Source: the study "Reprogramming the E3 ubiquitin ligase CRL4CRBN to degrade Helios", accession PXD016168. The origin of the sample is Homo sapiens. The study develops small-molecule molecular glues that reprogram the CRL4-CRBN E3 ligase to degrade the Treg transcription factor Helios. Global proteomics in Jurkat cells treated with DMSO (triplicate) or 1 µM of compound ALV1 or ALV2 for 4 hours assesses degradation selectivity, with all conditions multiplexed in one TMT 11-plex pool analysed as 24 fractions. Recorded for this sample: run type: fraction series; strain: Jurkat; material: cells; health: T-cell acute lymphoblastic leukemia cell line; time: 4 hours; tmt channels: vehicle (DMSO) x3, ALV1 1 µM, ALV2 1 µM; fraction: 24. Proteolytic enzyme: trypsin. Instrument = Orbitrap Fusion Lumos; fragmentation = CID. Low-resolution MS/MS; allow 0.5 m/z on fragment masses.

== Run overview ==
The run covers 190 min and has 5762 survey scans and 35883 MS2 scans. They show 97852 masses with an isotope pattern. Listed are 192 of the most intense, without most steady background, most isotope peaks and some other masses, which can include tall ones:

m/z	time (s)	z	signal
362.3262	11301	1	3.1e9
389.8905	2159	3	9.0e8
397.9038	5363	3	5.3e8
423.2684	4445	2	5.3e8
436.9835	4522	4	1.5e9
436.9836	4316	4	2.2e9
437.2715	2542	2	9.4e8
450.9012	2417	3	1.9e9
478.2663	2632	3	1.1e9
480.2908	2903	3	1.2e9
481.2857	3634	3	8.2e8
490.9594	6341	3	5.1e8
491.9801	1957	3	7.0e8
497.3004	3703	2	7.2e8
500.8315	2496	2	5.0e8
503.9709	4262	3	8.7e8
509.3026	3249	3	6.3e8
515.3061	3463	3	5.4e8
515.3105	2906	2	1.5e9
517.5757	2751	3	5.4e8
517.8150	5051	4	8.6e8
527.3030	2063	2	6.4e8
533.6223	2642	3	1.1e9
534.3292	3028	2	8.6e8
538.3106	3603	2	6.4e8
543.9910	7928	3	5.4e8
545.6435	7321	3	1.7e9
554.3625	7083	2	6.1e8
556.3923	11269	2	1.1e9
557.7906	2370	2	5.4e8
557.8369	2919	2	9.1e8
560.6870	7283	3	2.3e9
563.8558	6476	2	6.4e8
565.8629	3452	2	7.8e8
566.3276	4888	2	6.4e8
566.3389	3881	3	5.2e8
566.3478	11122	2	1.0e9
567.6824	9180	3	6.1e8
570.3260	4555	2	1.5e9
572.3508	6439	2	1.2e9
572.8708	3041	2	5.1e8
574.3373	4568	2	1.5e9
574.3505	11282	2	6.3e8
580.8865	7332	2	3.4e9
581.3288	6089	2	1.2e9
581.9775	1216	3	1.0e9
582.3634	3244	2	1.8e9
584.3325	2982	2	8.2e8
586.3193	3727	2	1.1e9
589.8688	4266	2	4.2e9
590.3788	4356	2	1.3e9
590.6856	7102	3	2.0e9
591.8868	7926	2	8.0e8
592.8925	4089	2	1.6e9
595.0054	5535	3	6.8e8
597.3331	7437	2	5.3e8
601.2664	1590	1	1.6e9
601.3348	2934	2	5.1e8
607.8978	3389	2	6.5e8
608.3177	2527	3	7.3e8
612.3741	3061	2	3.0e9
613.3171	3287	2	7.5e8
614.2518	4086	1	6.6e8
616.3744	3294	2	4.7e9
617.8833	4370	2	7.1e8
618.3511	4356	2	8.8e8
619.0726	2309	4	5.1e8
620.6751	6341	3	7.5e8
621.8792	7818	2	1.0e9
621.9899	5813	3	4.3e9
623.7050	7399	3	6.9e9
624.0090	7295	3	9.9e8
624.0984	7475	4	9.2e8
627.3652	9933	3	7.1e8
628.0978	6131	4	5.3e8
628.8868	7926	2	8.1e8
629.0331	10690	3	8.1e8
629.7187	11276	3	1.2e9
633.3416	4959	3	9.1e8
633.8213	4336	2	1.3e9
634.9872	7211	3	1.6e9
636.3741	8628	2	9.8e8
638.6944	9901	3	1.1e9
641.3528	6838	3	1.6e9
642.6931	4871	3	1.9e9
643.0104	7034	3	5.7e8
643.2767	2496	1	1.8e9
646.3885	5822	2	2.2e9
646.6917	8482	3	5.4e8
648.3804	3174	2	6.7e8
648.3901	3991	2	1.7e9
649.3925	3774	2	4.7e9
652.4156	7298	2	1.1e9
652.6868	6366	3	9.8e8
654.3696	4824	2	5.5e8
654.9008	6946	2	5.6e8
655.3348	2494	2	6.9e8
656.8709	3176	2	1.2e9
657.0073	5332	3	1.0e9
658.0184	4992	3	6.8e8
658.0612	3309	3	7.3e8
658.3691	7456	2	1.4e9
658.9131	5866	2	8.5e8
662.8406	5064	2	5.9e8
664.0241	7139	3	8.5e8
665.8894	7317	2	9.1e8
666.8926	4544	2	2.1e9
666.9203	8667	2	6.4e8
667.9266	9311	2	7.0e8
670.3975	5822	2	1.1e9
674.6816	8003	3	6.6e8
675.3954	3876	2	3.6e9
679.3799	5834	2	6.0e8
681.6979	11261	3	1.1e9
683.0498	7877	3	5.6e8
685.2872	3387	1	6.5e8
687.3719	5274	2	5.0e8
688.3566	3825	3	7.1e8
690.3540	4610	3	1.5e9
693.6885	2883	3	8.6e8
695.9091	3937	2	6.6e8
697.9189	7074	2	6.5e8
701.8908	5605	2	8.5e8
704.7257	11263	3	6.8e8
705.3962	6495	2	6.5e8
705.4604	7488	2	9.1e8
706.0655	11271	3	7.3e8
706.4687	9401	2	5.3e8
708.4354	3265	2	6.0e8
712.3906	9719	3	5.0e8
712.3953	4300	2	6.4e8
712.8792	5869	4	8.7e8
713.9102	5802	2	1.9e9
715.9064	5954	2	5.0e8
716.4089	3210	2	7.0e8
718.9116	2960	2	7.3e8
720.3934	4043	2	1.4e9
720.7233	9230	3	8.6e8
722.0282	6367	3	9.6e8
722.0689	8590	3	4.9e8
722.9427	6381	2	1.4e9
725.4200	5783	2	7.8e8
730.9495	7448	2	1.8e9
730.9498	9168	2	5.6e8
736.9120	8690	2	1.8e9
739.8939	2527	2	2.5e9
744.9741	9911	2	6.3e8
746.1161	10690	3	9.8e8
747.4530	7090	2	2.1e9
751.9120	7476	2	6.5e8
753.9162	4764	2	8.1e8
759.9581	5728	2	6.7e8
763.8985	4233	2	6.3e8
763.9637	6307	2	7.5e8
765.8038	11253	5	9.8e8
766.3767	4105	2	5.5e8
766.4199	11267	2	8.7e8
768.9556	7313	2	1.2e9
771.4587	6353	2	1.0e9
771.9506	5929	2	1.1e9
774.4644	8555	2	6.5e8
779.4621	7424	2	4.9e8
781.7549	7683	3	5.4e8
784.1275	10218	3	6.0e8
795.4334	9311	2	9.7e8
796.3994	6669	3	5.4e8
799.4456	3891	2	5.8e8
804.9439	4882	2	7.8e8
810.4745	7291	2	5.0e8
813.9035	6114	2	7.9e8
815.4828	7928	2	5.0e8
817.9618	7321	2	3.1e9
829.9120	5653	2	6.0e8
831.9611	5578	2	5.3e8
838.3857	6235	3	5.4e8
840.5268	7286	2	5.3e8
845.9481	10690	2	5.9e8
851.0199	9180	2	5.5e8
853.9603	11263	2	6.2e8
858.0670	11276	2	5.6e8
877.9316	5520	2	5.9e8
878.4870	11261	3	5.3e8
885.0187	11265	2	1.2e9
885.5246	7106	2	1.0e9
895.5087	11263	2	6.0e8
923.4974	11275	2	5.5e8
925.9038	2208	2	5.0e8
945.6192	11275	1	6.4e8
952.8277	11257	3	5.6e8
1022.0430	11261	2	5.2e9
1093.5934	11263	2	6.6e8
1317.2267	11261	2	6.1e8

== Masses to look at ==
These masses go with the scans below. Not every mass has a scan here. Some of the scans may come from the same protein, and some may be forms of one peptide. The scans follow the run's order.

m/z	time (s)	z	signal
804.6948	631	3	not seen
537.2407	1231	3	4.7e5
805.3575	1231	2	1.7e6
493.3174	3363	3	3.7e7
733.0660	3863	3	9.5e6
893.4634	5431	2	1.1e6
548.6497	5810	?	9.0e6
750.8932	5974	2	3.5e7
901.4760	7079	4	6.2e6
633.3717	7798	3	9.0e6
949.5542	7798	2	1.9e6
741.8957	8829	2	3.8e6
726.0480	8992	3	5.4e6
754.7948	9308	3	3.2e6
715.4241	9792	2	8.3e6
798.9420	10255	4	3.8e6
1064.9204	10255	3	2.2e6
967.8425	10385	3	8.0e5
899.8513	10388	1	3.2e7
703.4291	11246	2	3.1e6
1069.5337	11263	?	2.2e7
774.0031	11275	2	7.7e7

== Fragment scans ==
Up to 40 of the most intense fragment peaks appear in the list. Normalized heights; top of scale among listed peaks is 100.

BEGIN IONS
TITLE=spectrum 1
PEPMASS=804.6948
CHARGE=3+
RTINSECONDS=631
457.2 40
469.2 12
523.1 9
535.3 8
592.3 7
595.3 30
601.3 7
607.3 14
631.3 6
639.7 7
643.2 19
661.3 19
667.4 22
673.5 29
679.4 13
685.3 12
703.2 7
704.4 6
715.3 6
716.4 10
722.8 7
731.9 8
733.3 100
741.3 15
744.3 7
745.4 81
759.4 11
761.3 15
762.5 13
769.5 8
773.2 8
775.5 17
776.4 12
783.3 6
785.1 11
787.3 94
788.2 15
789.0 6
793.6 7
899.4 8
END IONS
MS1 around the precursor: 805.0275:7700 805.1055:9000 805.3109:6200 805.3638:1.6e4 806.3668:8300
Top candidate: unknown

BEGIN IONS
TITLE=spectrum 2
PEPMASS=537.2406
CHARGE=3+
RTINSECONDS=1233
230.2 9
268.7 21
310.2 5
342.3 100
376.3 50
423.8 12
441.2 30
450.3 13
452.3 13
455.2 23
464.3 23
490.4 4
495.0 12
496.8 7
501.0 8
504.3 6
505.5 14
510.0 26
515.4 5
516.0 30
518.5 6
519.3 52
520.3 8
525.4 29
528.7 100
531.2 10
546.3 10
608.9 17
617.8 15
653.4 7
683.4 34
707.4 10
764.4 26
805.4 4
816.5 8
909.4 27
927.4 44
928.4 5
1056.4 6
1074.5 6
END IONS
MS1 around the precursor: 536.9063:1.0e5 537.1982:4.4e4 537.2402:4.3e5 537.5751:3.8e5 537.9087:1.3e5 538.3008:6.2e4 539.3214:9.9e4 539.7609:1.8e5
Top candidate: [TMT6plex]-DC[Carbamidomethyl]SDGYM[Oxidation]C[Carbamidomethyl]K[TMT6plex]
Chance of being right: 0.99
Source protein: Ubiquitin-like-conjugating enzyme ATG10 (ATG10, Q9H0Y0)
Ion assignments: {"268.7": "y_2(2+)", "342.3": "y_3(2+)", "376.3": "y_1", "423.8": "y_4(2+)", "452.3": "y_5(2+)", "455.2": "b_6-H2O(2+)", "464.3": "b_6(2+)", "510.0": "y_6(2+)", "519.3": "y_2-NH3", "520.3": "y_2-NH3 M+1", "528.7": "b_7-H2O(2+)", "608.9": "b_8-H2O(2+)", "617.8": "b_8(2+)", "683.4": "y_3", "707.4": "b_4", "764.4": "b_5", "909.4": "b_6-H2O", "927.4": "b_6", "928.4": "b_6 M+1", "1056.4": "b_7-H2O", "1074.5": "b_7"}

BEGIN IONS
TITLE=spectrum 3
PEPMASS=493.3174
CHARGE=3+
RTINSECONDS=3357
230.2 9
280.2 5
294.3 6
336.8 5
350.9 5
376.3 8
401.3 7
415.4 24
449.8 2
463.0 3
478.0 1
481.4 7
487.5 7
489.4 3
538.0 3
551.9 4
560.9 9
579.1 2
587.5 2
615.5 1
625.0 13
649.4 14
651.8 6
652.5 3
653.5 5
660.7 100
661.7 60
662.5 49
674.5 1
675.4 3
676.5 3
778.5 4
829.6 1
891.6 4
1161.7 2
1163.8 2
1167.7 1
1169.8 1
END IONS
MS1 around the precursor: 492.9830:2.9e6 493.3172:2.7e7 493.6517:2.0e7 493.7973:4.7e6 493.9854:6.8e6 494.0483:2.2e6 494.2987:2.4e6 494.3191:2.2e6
Top candidate: [TMT6plex]-K[TMT6plex]SGSRQK[TMT6plex]
Chance of being right: 0.40
Alternatives: [TMT6plex]-K[TMT6plex]SSMPIK[TMT6plex], 0.20
Different peptides fit this precursor.
Ion assignments (first sequence): {"294.3": "b_1(2+)", "376.3": "y_1", "551.9": "b_6(2+)", "587.5": "b_1", "660.7": "y_3", "674.5": "b_2", "891.6": "y_6"}

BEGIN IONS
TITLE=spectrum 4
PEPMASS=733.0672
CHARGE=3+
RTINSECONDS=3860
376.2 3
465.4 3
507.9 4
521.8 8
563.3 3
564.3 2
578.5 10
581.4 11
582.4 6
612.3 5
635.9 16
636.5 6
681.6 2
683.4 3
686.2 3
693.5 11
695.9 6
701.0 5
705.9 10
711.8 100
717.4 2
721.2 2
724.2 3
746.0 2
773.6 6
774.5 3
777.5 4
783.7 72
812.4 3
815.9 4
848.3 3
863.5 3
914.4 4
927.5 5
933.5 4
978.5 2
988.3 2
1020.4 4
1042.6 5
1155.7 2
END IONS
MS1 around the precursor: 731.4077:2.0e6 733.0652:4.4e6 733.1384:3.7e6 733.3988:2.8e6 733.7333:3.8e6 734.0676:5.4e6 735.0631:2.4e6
Top candidate: [TMT6plex]-K[TMT6plex]APSSLIDDC[Carbamidomethyl]M[Oxidation]EK[TMT6plex]
Chance of being right: 0.99
Source protein: TBC1 domain family member 4 (TBC1D4, O60343)
Ion assignments: {"376.2": "y_1", "465.4": "b_5(2+)", "521.8": "y_6(2+) or b_6(2+)", "578.5": "y_7(2+) or b_7(2+)", "635.9": "b_8(2+)", "693.5": "b_9(2+)", "773.6": "b_10(2+)", "812.4": "y_4", "927.5": "y_5"}

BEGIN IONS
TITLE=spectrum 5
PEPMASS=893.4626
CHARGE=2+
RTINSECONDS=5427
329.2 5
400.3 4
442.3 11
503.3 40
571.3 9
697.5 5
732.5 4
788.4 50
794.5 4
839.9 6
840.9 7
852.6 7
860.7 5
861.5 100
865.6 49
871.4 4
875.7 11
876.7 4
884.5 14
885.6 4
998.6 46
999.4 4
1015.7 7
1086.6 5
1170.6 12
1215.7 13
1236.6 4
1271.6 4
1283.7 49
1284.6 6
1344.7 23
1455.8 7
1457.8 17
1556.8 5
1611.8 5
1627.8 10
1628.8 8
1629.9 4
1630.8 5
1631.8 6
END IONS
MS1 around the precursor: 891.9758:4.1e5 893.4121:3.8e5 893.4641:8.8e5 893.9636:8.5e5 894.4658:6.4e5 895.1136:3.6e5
Top candidate: [TMT6plex]-TGDLGDINAEQ[Deamidated]LPGR
Chance of being right: 0.99
Source protein: Phospholipase A-2-activating protein (PLAA, Q9Y263)
Ion assignments: {"329.2": "y_3", "442.3": "y_4", "503.3": "b_3", "571.3": "y_5", "788.4": "b_6", "884.5": "precursor-H2O(2+)", "998.6": "y_9", "999.4": "y_9 M+1", "1015.7": "b_8", "1086.6": "b_9", "1170.6": "y_11", "1215.7": "b_10", "1283.7": "y_12", "1284.6": "y_12 M+1", "1344.7": "b_11", "1455.8": "y_14", "1457.8": "b_12", "1611.8": "b_14"}

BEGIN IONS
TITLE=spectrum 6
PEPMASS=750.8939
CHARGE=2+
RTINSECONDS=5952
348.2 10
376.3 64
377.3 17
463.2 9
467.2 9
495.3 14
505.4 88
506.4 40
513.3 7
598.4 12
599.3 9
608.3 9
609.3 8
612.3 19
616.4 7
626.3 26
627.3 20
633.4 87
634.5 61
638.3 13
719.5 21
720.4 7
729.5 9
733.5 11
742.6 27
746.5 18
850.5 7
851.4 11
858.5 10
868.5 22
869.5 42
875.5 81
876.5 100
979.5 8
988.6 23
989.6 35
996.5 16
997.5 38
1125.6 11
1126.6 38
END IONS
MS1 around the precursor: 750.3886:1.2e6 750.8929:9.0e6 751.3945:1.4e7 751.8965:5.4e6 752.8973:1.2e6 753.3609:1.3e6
Top candidate: YDSFIELQEK[TMT6plex]
Chance of being right: 0.99
Source protein: Phenylalanine--tRNA ligase beta subunit (FARSB, Q9NSD9)
Ion assignments: {"348.2": "b_3-H2O", "376.3": "y_1", "377.3": "y_1 M+1", "495.3": "b_4-H2O", "505.4": "y_2", "506.4": "y_2 M+1", "513.3": "b_4", "608.3": "b_5-H2O", "616.4": "y_3-NH3", "626.3": "b_5", "633.4": "y_3", "729.5": "y_4-NH3", "746.5": "y_4", "850.5": "b_7-H2O", "858.5": "y_5-NH3", "868.5": "b_7", "875.5": "y_5", "979.5": "b_8-NH3", "988.6": "y_6", "996.5": "b_8", "1125.6": "b_9"}

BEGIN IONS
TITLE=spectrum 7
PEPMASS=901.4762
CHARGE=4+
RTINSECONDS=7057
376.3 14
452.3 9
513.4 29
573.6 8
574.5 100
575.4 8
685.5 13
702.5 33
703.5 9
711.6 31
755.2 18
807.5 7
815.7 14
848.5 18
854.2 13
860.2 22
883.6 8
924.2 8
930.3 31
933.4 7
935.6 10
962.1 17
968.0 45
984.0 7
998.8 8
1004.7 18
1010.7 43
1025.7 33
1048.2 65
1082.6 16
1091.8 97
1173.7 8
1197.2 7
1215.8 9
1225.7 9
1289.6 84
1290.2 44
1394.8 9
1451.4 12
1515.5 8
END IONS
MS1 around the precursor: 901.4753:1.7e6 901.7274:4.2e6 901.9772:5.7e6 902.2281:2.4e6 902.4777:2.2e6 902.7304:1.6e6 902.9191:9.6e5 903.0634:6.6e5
Top candidate: [TMT6plex]-GAAAADLLSSSPESQHGGTQSPGGGQPLLQPTK[TMT6plex]
Chance of being right: 0.90
Source protein: Tyrosine-protein phosphatase non-receptor type 23 (PTPN23, Q9H3S7)
Ion assignments: {"376.3": "y_1", "513.4": "y_7(2+)", "574.5": "y_3", "575.4": "y_3 M+1", "685.5": "y_4-NH3", "702.5": "y_4", "703.5": "y_4 M+1", "711.6": "y_12(2+)", "755.2": "y_13(2+)", "815.7": "y_5", "933.4": "b_18(2+)", "935.6": "y_26(3+)", "984.0": "b_19(2+)", "1025.7": "y_7", "1048.2": "b_20(2+)", "1082.6": "b_21-H2O(2+) or y_31(3+)", "1091.8": "b_21(2+)", "1173.7": "b_11", "1197.2": "b_24(2+)", "1215.8": "y_22(2+)", "1225.7": "b_25(2+)", "1289.6": "b_26(2+)", "1394.8": "b_28(2+)", "1451.4": "b_29(2+)", "1515.5": "b_30(2+)"}

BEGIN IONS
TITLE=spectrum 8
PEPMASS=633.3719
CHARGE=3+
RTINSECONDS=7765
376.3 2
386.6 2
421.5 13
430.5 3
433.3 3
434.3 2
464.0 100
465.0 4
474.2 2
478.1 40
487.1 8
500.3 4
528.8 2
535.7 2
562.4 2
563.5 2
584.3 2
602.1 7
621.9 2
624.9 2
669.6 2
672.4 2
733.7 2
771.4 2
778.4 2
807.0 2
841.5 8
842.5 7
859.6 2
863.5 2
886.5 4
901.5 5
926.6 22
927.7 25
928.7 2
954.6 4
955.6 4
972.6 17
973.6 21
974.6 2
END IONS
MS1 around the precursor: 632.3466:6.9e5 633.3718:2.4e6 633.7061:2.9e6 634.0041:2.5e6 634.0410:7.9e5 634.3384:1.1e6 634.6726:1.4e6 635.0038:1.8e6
Top candidate: [TMT6plex]-ADTALASIPPVAEGK[TMT6plex]
Chance of being right: 0.90
Source protein: OTU domain-containing protein 4 (OTUD4, Q01804)
Ion assignments: {"421.5": "b_7-H2O(2+)", "430.5": "b_7(2+)", "433.3": "y_2", "464.0": "y_7(2+)", "478.1": "b_8-H2O(2+)", "487.1": "b_8(2+)", "535.7": "b_9(2+)", "841.5": "b_7-H2O", "859.6": "b_7", "926.6": "y_7", "972.6": "b_8"}

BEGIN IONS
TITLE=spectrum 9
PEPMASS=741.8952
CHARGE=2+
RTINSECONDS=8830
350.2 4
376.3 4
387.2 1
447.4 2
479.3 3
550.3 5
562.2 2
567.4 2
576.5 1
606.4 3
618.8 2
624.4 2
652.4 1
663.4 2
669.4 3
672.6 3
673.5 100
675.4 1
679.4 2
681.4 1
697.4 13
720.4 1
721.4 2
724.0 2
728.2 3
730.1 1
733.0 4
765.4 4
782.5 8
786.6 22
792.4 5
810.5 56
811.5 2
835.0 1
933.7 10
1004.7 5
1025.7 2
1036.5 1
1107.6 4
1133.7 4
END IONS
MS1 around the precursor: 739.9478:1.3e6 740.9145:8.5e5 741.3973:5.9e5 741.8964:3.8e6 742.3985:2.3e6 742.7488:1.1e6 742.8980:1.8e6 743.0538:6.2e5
Top candidate: YWEAFLPEAK[TMT6plex]
Chance of being right: 0.99
Source protein: Sorting nexin-2 (SNX2, O60749) (or a close relative)
Ion assignments: {"350.2": "b_2", "376.3": "y_1", "447.4": "y_2", "479.3": "b_3", "550.3": "b_4", "669.4": "a_5", "673.5": "y_4", "679.4": "b_5-H2O", "697.4": "b_5", "733.0": "precursor-H2O(2+)", "782.5": "a_6", "786.6": "y_5", "792.4": "b_6-H2O", "810.5": "b_6", "811.5": "b_6 M+1", "933.7": "y_6", "1004.7": "y_7", "1107.6": "b_9", "1133.7": "y_8"}

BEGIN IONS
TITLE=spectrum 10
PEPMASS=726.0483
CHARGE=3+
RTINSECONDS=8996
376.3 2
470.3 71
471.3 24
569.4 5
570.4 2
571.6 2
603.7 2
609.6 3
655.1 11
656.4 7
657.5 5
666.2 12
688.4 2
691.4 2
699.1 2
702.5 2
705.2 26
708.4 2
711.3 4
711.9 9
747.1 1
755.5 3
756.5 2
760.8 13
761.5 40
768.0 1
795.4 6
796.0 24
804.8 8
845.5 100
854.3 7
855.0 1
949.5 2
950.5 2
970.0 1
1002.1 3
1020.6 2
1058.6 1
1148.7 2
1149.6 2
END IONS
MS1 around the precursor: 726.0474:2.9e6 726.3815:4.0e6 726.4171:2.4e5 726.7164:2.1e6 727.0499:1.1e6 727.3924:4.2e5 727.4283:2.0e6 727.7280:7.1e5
Top candidate: [TMT6plex]-AQYDEIAQC[Carbamidomethyl]LVSVPPTR
Chance of being right: 0.90
Source protein: CDAN1-interacting nuclease 1 (CDIN1, Q9Y2V0)
Ion assignments: {"470.3": "y_4", "471.3": "y_4 M+1", "569.4": "y_5", "570.4": "y_5 M+1", "655.1": "b_9(2+)", "656.4": "y_6", "711.3": "b_10(2+)", "755.5": "y_7", "760.8": "b_11(2+)", "795.4": "b_12-H2O(2+)", "949.5": "b_6"}

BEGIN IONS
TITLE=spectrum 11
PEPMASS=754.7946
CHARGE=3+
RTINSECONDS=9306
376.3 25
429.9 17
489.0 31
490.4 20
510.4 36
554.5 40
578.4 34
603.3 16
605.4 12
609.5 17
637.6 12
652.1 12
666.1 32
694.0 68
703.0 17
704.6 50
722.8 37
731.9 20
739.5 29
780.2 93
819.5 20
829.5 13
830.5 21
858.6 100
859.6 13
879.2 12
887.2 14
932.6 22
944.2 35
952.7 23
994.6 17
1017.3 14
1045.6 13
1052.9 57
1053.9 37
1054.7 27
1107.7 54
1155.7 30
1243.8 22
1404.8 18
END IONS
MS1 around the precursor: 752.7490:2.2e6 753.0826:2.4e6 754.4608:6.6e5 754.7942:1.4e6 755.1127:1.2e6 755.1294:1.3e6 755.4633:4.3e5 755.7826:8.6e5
Top candidate: [TMT6plex]-EFVGK[TMT6plex]PTILDTINK[TMT6plex]
Chance of being right: 0.99
Source protein: Histone-lysine N-methyltransferase SETD5 (SETD5, Q9C0A6)
Ion assignments: {"376.3": "y_1", "490.4": "y_2", "510.4": "b_5(2+)", "605.4": "b_3", "609.5": "b_7(2+)", "666.1": "b_8(2+)", "704.6": "y_4", "722.8": "b_9(2+)", "780.2": "b_10(2+)", "819.5": "y_5", "829.5": "y_11(2+)", "830.5": "b_11(2+)", "879.2": "y_12(2+)", "887.2": "b_12(2+)", "932.6": "y_6", "944.2": "b_13(2+)", "952.7": "y_13(2+)", "1045.6": "y_7", "1243.8": "y_9"}

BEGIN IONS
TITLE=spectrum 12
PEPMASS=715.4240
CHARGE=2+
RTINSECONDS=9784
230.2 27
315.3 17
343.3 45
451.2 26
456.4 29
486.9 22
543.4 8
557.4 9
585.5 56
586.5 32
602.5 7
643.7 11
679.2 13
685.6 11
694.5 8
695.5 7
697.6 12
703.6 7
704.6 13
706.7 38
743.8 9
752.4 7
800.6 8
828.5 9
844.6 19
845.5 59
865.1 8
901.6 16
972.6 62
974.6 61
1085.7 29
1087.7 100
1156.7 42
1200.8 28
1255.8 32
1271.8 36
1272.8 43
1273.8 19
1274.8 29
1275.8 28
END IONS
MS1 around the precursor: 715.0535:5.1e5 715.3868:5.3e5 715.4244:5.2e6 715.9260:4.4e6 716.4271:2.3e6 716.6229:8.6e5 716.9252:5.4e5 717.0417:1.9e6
Top candidate: [TMT6plex]-LLEQMGALAVR
Chance of being right: 0.99
Source protein: Zinc finger BED domain-containing protein 3 (ZBED3, Q96IU2)
Ion assignments: {"315.3": "a_1", "343.3": "b_1", "456.4": "b_2", "557.4": "a_3", "585.5": "b_3", "685.6": "a_4", "706.7": "precursor-H2O(2+)", "828.5": "y_8-NH3", "844.6": "b_5", "845.5": "y_8", "901.6": "b_6", "972.6": "b_7", "974.6": "y_9", "1085.7": "b_8", "1087.7": "y_10", "1156.7": "b_9", "1255.8": "b_10"}

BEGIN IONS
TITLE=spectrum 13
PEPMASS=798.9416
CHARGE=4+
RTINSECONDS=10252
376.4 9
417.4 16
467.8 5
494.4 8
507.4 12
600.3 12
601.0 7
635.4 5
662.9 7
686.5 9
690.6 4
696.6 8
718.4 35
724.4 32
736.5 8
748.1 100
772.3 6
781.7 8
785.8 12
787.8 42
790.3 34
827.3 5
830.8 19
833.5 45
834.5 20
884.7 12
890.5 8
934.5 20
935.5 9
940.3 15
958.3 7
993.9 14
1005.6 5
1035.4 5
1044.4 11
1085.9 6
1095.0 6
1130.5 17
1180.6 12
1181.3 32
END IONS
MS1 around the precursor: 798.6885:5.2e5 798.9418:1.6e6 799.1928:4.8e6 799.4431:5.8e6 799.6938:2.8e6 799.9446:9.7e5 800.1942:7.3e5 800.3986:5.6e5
Top candidate: [TMT6plex]-DLLN[Deamidated]GVK[TMT6plex]PQDIDFATTATPTQMK[TMT6plex]
Chance of being right: 0.90
Source protein: CCA tRNA nucleotidyltransferase 1, mitochondrial (TRNT1, Q96Q11)
Ion assignments: {"376.4": "y_1", "417.4": "y_5(2+)", "467.8": "y_6(2+)", "507.4": "y_2", "600.3": "b_7(2+)", "635.4": "y_3", "686.5": "b_4", "736.5": "y_4", "833.5": "y_5", "834.5": "y_5 M+1", "884.7": "b_12(2+)", "934.5": "y_6", "935.5": "y_6 M+1", "940.3": "y_15-H2O(2+)", "958.3": "b_13(2+)", "993.9": "b_14(2+)", "1005.6": "y_7", "1035.4": "b_15-H2O(2+)", "1044.4": "b_15(2+)", "1095.0": "b_16(2+)", "1130.5": "b_17(2+)", "1180.6": "b_18(2+)"}

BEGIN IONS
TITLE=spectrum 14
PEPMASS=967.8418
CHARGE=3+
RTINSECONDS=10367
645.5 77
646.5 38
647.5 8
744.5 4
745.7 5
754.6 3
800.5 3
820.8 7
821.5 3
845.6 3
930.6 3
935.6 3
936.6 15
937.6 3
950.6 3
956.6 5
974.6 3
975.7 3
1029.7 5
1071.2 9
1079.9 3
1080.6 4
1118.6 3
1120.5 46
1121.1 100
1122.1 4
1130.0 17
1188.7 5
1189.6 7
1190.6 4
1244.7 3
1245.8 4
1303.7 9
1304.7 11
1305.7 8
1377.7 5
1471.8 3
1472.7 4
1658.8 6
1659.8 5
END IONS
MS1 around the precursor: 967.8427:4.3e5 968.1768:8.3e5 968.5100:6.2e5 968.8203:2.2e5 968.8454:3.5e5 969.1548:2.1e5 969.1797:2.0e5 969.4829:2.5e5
Top candidate: [TMT6plex]-LDPTC[Carbamidomethyl]LGMADPASVGNVETVPATK[TMT6plex]
Chance of being right: 0.90
Source protein: G protein-regulated inducer of neurite outgrowth 1 (GPRIN1, Q7Z2K8)
Ion assignments: {"645.5": "y_4", "646.5": "y_4 M+1", "744.5": "y_5", "845.6": "y_6", "956.6": "y_7-H2O", "974.6": "y_7", "1120.5": "b_20-H2O(2+)", "1188.7": "b_9", "1244.7": "y_10", "1303.7": "b_10", "1471.8": "b_12"}

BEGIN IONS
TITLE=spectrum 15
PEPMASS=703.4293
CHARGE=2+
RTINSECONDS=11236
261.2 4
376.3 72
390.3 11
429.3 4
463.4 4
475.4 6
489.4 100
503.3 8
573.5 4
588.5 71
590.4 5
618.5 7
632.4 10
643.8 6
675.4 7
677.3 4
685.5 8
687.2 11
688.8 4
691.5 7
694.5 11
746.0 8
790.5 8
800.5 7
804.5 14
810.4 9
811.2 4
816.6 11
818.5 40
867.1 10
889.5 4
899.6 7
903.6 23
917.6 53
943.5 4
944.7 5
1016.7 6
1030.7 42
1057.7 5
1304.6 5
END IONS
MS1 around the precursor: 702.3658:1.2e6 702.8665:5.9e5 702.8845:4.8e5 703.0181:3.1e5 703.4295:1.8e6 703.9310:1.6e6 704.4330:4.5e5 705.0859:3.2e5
Top candidate: LFEISDIVIK[TMT6plex]
Chance of being right: 0.99
Source protein: Phenylalanine--tRNA ligase beta subunit (FARSB, Q9NSD9)
Ion assignments: {"261.2": "b_2", "376.3": "y_1", "390.3": "b_3", "475.4": "a_4", "489.4": "y_2", "503.3": "b_4", "573.5": "y_8(2+)", "588.5": "y_3", "590.4": "b_5", "694.5": "precursor-H2O(2+)", "790.5": "a_7", "800.5": "b_7-H2O", "816.6": "y_5", "818.5": "b_7", "889.5": "a_8", "899.6": "b_8-H2O", "903.6": "y_6", "917.6": "b_8", "1016.7": "y_7", "1030.7": "b_9"}

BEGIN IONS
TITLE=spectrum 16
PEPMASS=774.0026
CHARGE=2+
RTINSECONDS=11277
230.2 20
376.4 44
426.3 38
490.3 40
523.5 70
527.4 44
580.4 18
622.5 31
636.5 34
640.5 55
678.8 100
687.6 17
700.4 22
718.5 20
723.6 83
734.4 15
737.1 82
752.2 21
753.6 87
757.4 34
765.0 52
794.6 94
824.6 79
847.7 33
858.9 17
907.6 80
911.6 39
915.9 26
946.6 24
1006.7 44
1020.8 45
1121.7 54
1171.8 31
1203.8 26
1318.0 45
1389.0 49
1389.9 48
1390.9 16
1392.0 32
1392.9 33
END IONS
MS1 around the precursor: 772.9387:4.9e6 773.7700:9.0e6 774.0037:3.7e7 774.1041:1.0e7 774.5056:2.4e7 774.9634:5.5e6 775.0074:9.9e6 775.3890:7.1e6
Top candidate: [TMT6plex]-PVTLLASLFK[TMT6plex]
Chance of being right: 0.99
Source protein: CCA tRNA nucleotidyltransferase 1, mitochondrial (TRNT1, Q96Q11)
Ion assignments: {"376.4": "y_1", "426.3": "b_2", "523.5": "y_2", "527.4": "b_3", "622.5": "b_4-H2O", "636.5": "y_3", "640.5": "b_4", "723.6": "y_4", "753.6": "b_5", "765.0": "precursor-H2O(2+)", "794.6": "y_5", "824.6": "b_6", "907.6": "y_6", "911.6": "b_7", "1006.7": "b_8-H2O", "1020.8": "y_7", "1121.7": "y_8", "1171.8": "b_9", "1203.8": "y_9-NH3"}

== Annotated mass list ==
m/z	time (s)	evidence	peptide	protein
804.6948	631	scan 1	unknown	-
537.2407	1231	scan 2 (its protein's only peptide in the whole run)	[TMT6plex]-DC[Carbamidomethyl]SDGYM[Oxidation]C[Carbamidomethyl]K[TMT6plex]	ATG10 (rests on one peptide)
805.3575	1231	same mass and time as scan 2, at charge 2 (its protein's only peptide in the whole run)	[TMT6plex]-DC[Carbamidomethyl]SDGYM[Oxidation]C[Carbamidomethyl]K[TMT6plex]	ATG10 (rests on one peptide)
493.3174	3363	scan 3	[TMT6plex]-K[TMT6plex]SGSRQK[TMT6plex] (only a guess)	-
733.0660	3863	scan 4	[TMT6plex]-K[TMT6plex]APSSLIDDC[Carbamidomethyl]M[Oxidation]EK[TMT6plex]	TBC1D4
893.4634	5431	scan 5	[TMT6plex]-TGDLGDINAEQ[Deamidated]LPGR	PLAA
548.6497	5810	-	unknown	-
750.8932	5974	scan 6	YDSFIELQEK[TMT6plex]	FARSB
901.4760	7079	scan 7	[TMT6plex]-GAAAADLLSSSPESQHGGTQSPGGGQPLLQPTK[TMT6plex]	PTPN23
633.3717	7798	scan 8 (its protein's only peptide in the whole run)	[TMT6plex]-ADTALASIPPVAEGK[TMT6plex]	OTUD4 (rests on one peptide)
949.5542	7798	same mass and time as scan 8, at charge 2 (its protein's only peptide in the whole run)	[TMT6plex]-ADTALASIPPVAEGK[TMT6plex]	OTUD4 (rests on one peptide)
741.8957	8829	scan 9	YWEAFLPEAK[TMT6plex]	SNX2 (or a close relative)
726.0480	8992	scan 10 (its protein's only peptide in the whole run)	[TMT6plex]-AQYDEIAQC[Carbamidomethyl]LVSVPPTR	CDIN1 (rests on one peptide)
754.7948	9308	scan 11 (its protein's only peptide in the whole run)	[TMT6plex]-EFVGK[TMT6plex]PTILDTINK[TMT6plex]	SETD5 (rests on one peptide)
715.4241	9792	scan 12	[TMT6plex]-LLEQMGALAVR	ZBED3
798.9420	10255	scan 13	[TMT6plex]-DLLN[Deamidated]GVK[TMT6plex]PQDIDFATTATPTQMK[TMT6plex]	TRNT1
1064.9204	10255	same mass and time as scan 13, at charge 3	[TMT6plex]-DLLN[Deamidated]GVK[TMT6plex]PQDIDFATTATPTQMK[TMT6plex]	TRNT1
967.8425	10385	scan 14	[TMT6plex]-LDPTC[Carbamidomethyl]LGMADPASVGNVETVPATK[TMT6plex]	GPRIN1
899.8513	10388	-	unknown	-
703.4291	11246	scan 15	LFEISDIVIK[TMT6plex]	FARSB
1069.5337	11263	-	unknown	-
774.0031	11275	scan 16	[TMT6plex]-PVTLLASLFK[TMT6plex]	TRNT1

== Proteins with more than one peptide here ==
- Scans 6 and 15: 2 peptides of Phenylalanine--tRNA ligase beta subunit (FARSB, Q9NSD9). These scans cover residues 136-145 and 474-483 of its 589 residues.
- Scans 13 and 16: 2 peptides of CCA tRNA nucleotidyltransferase 1, mitochondrial (TRNT1, Q96Q11). These scans cover residues 68-90 and 292-301 of its 434 residues.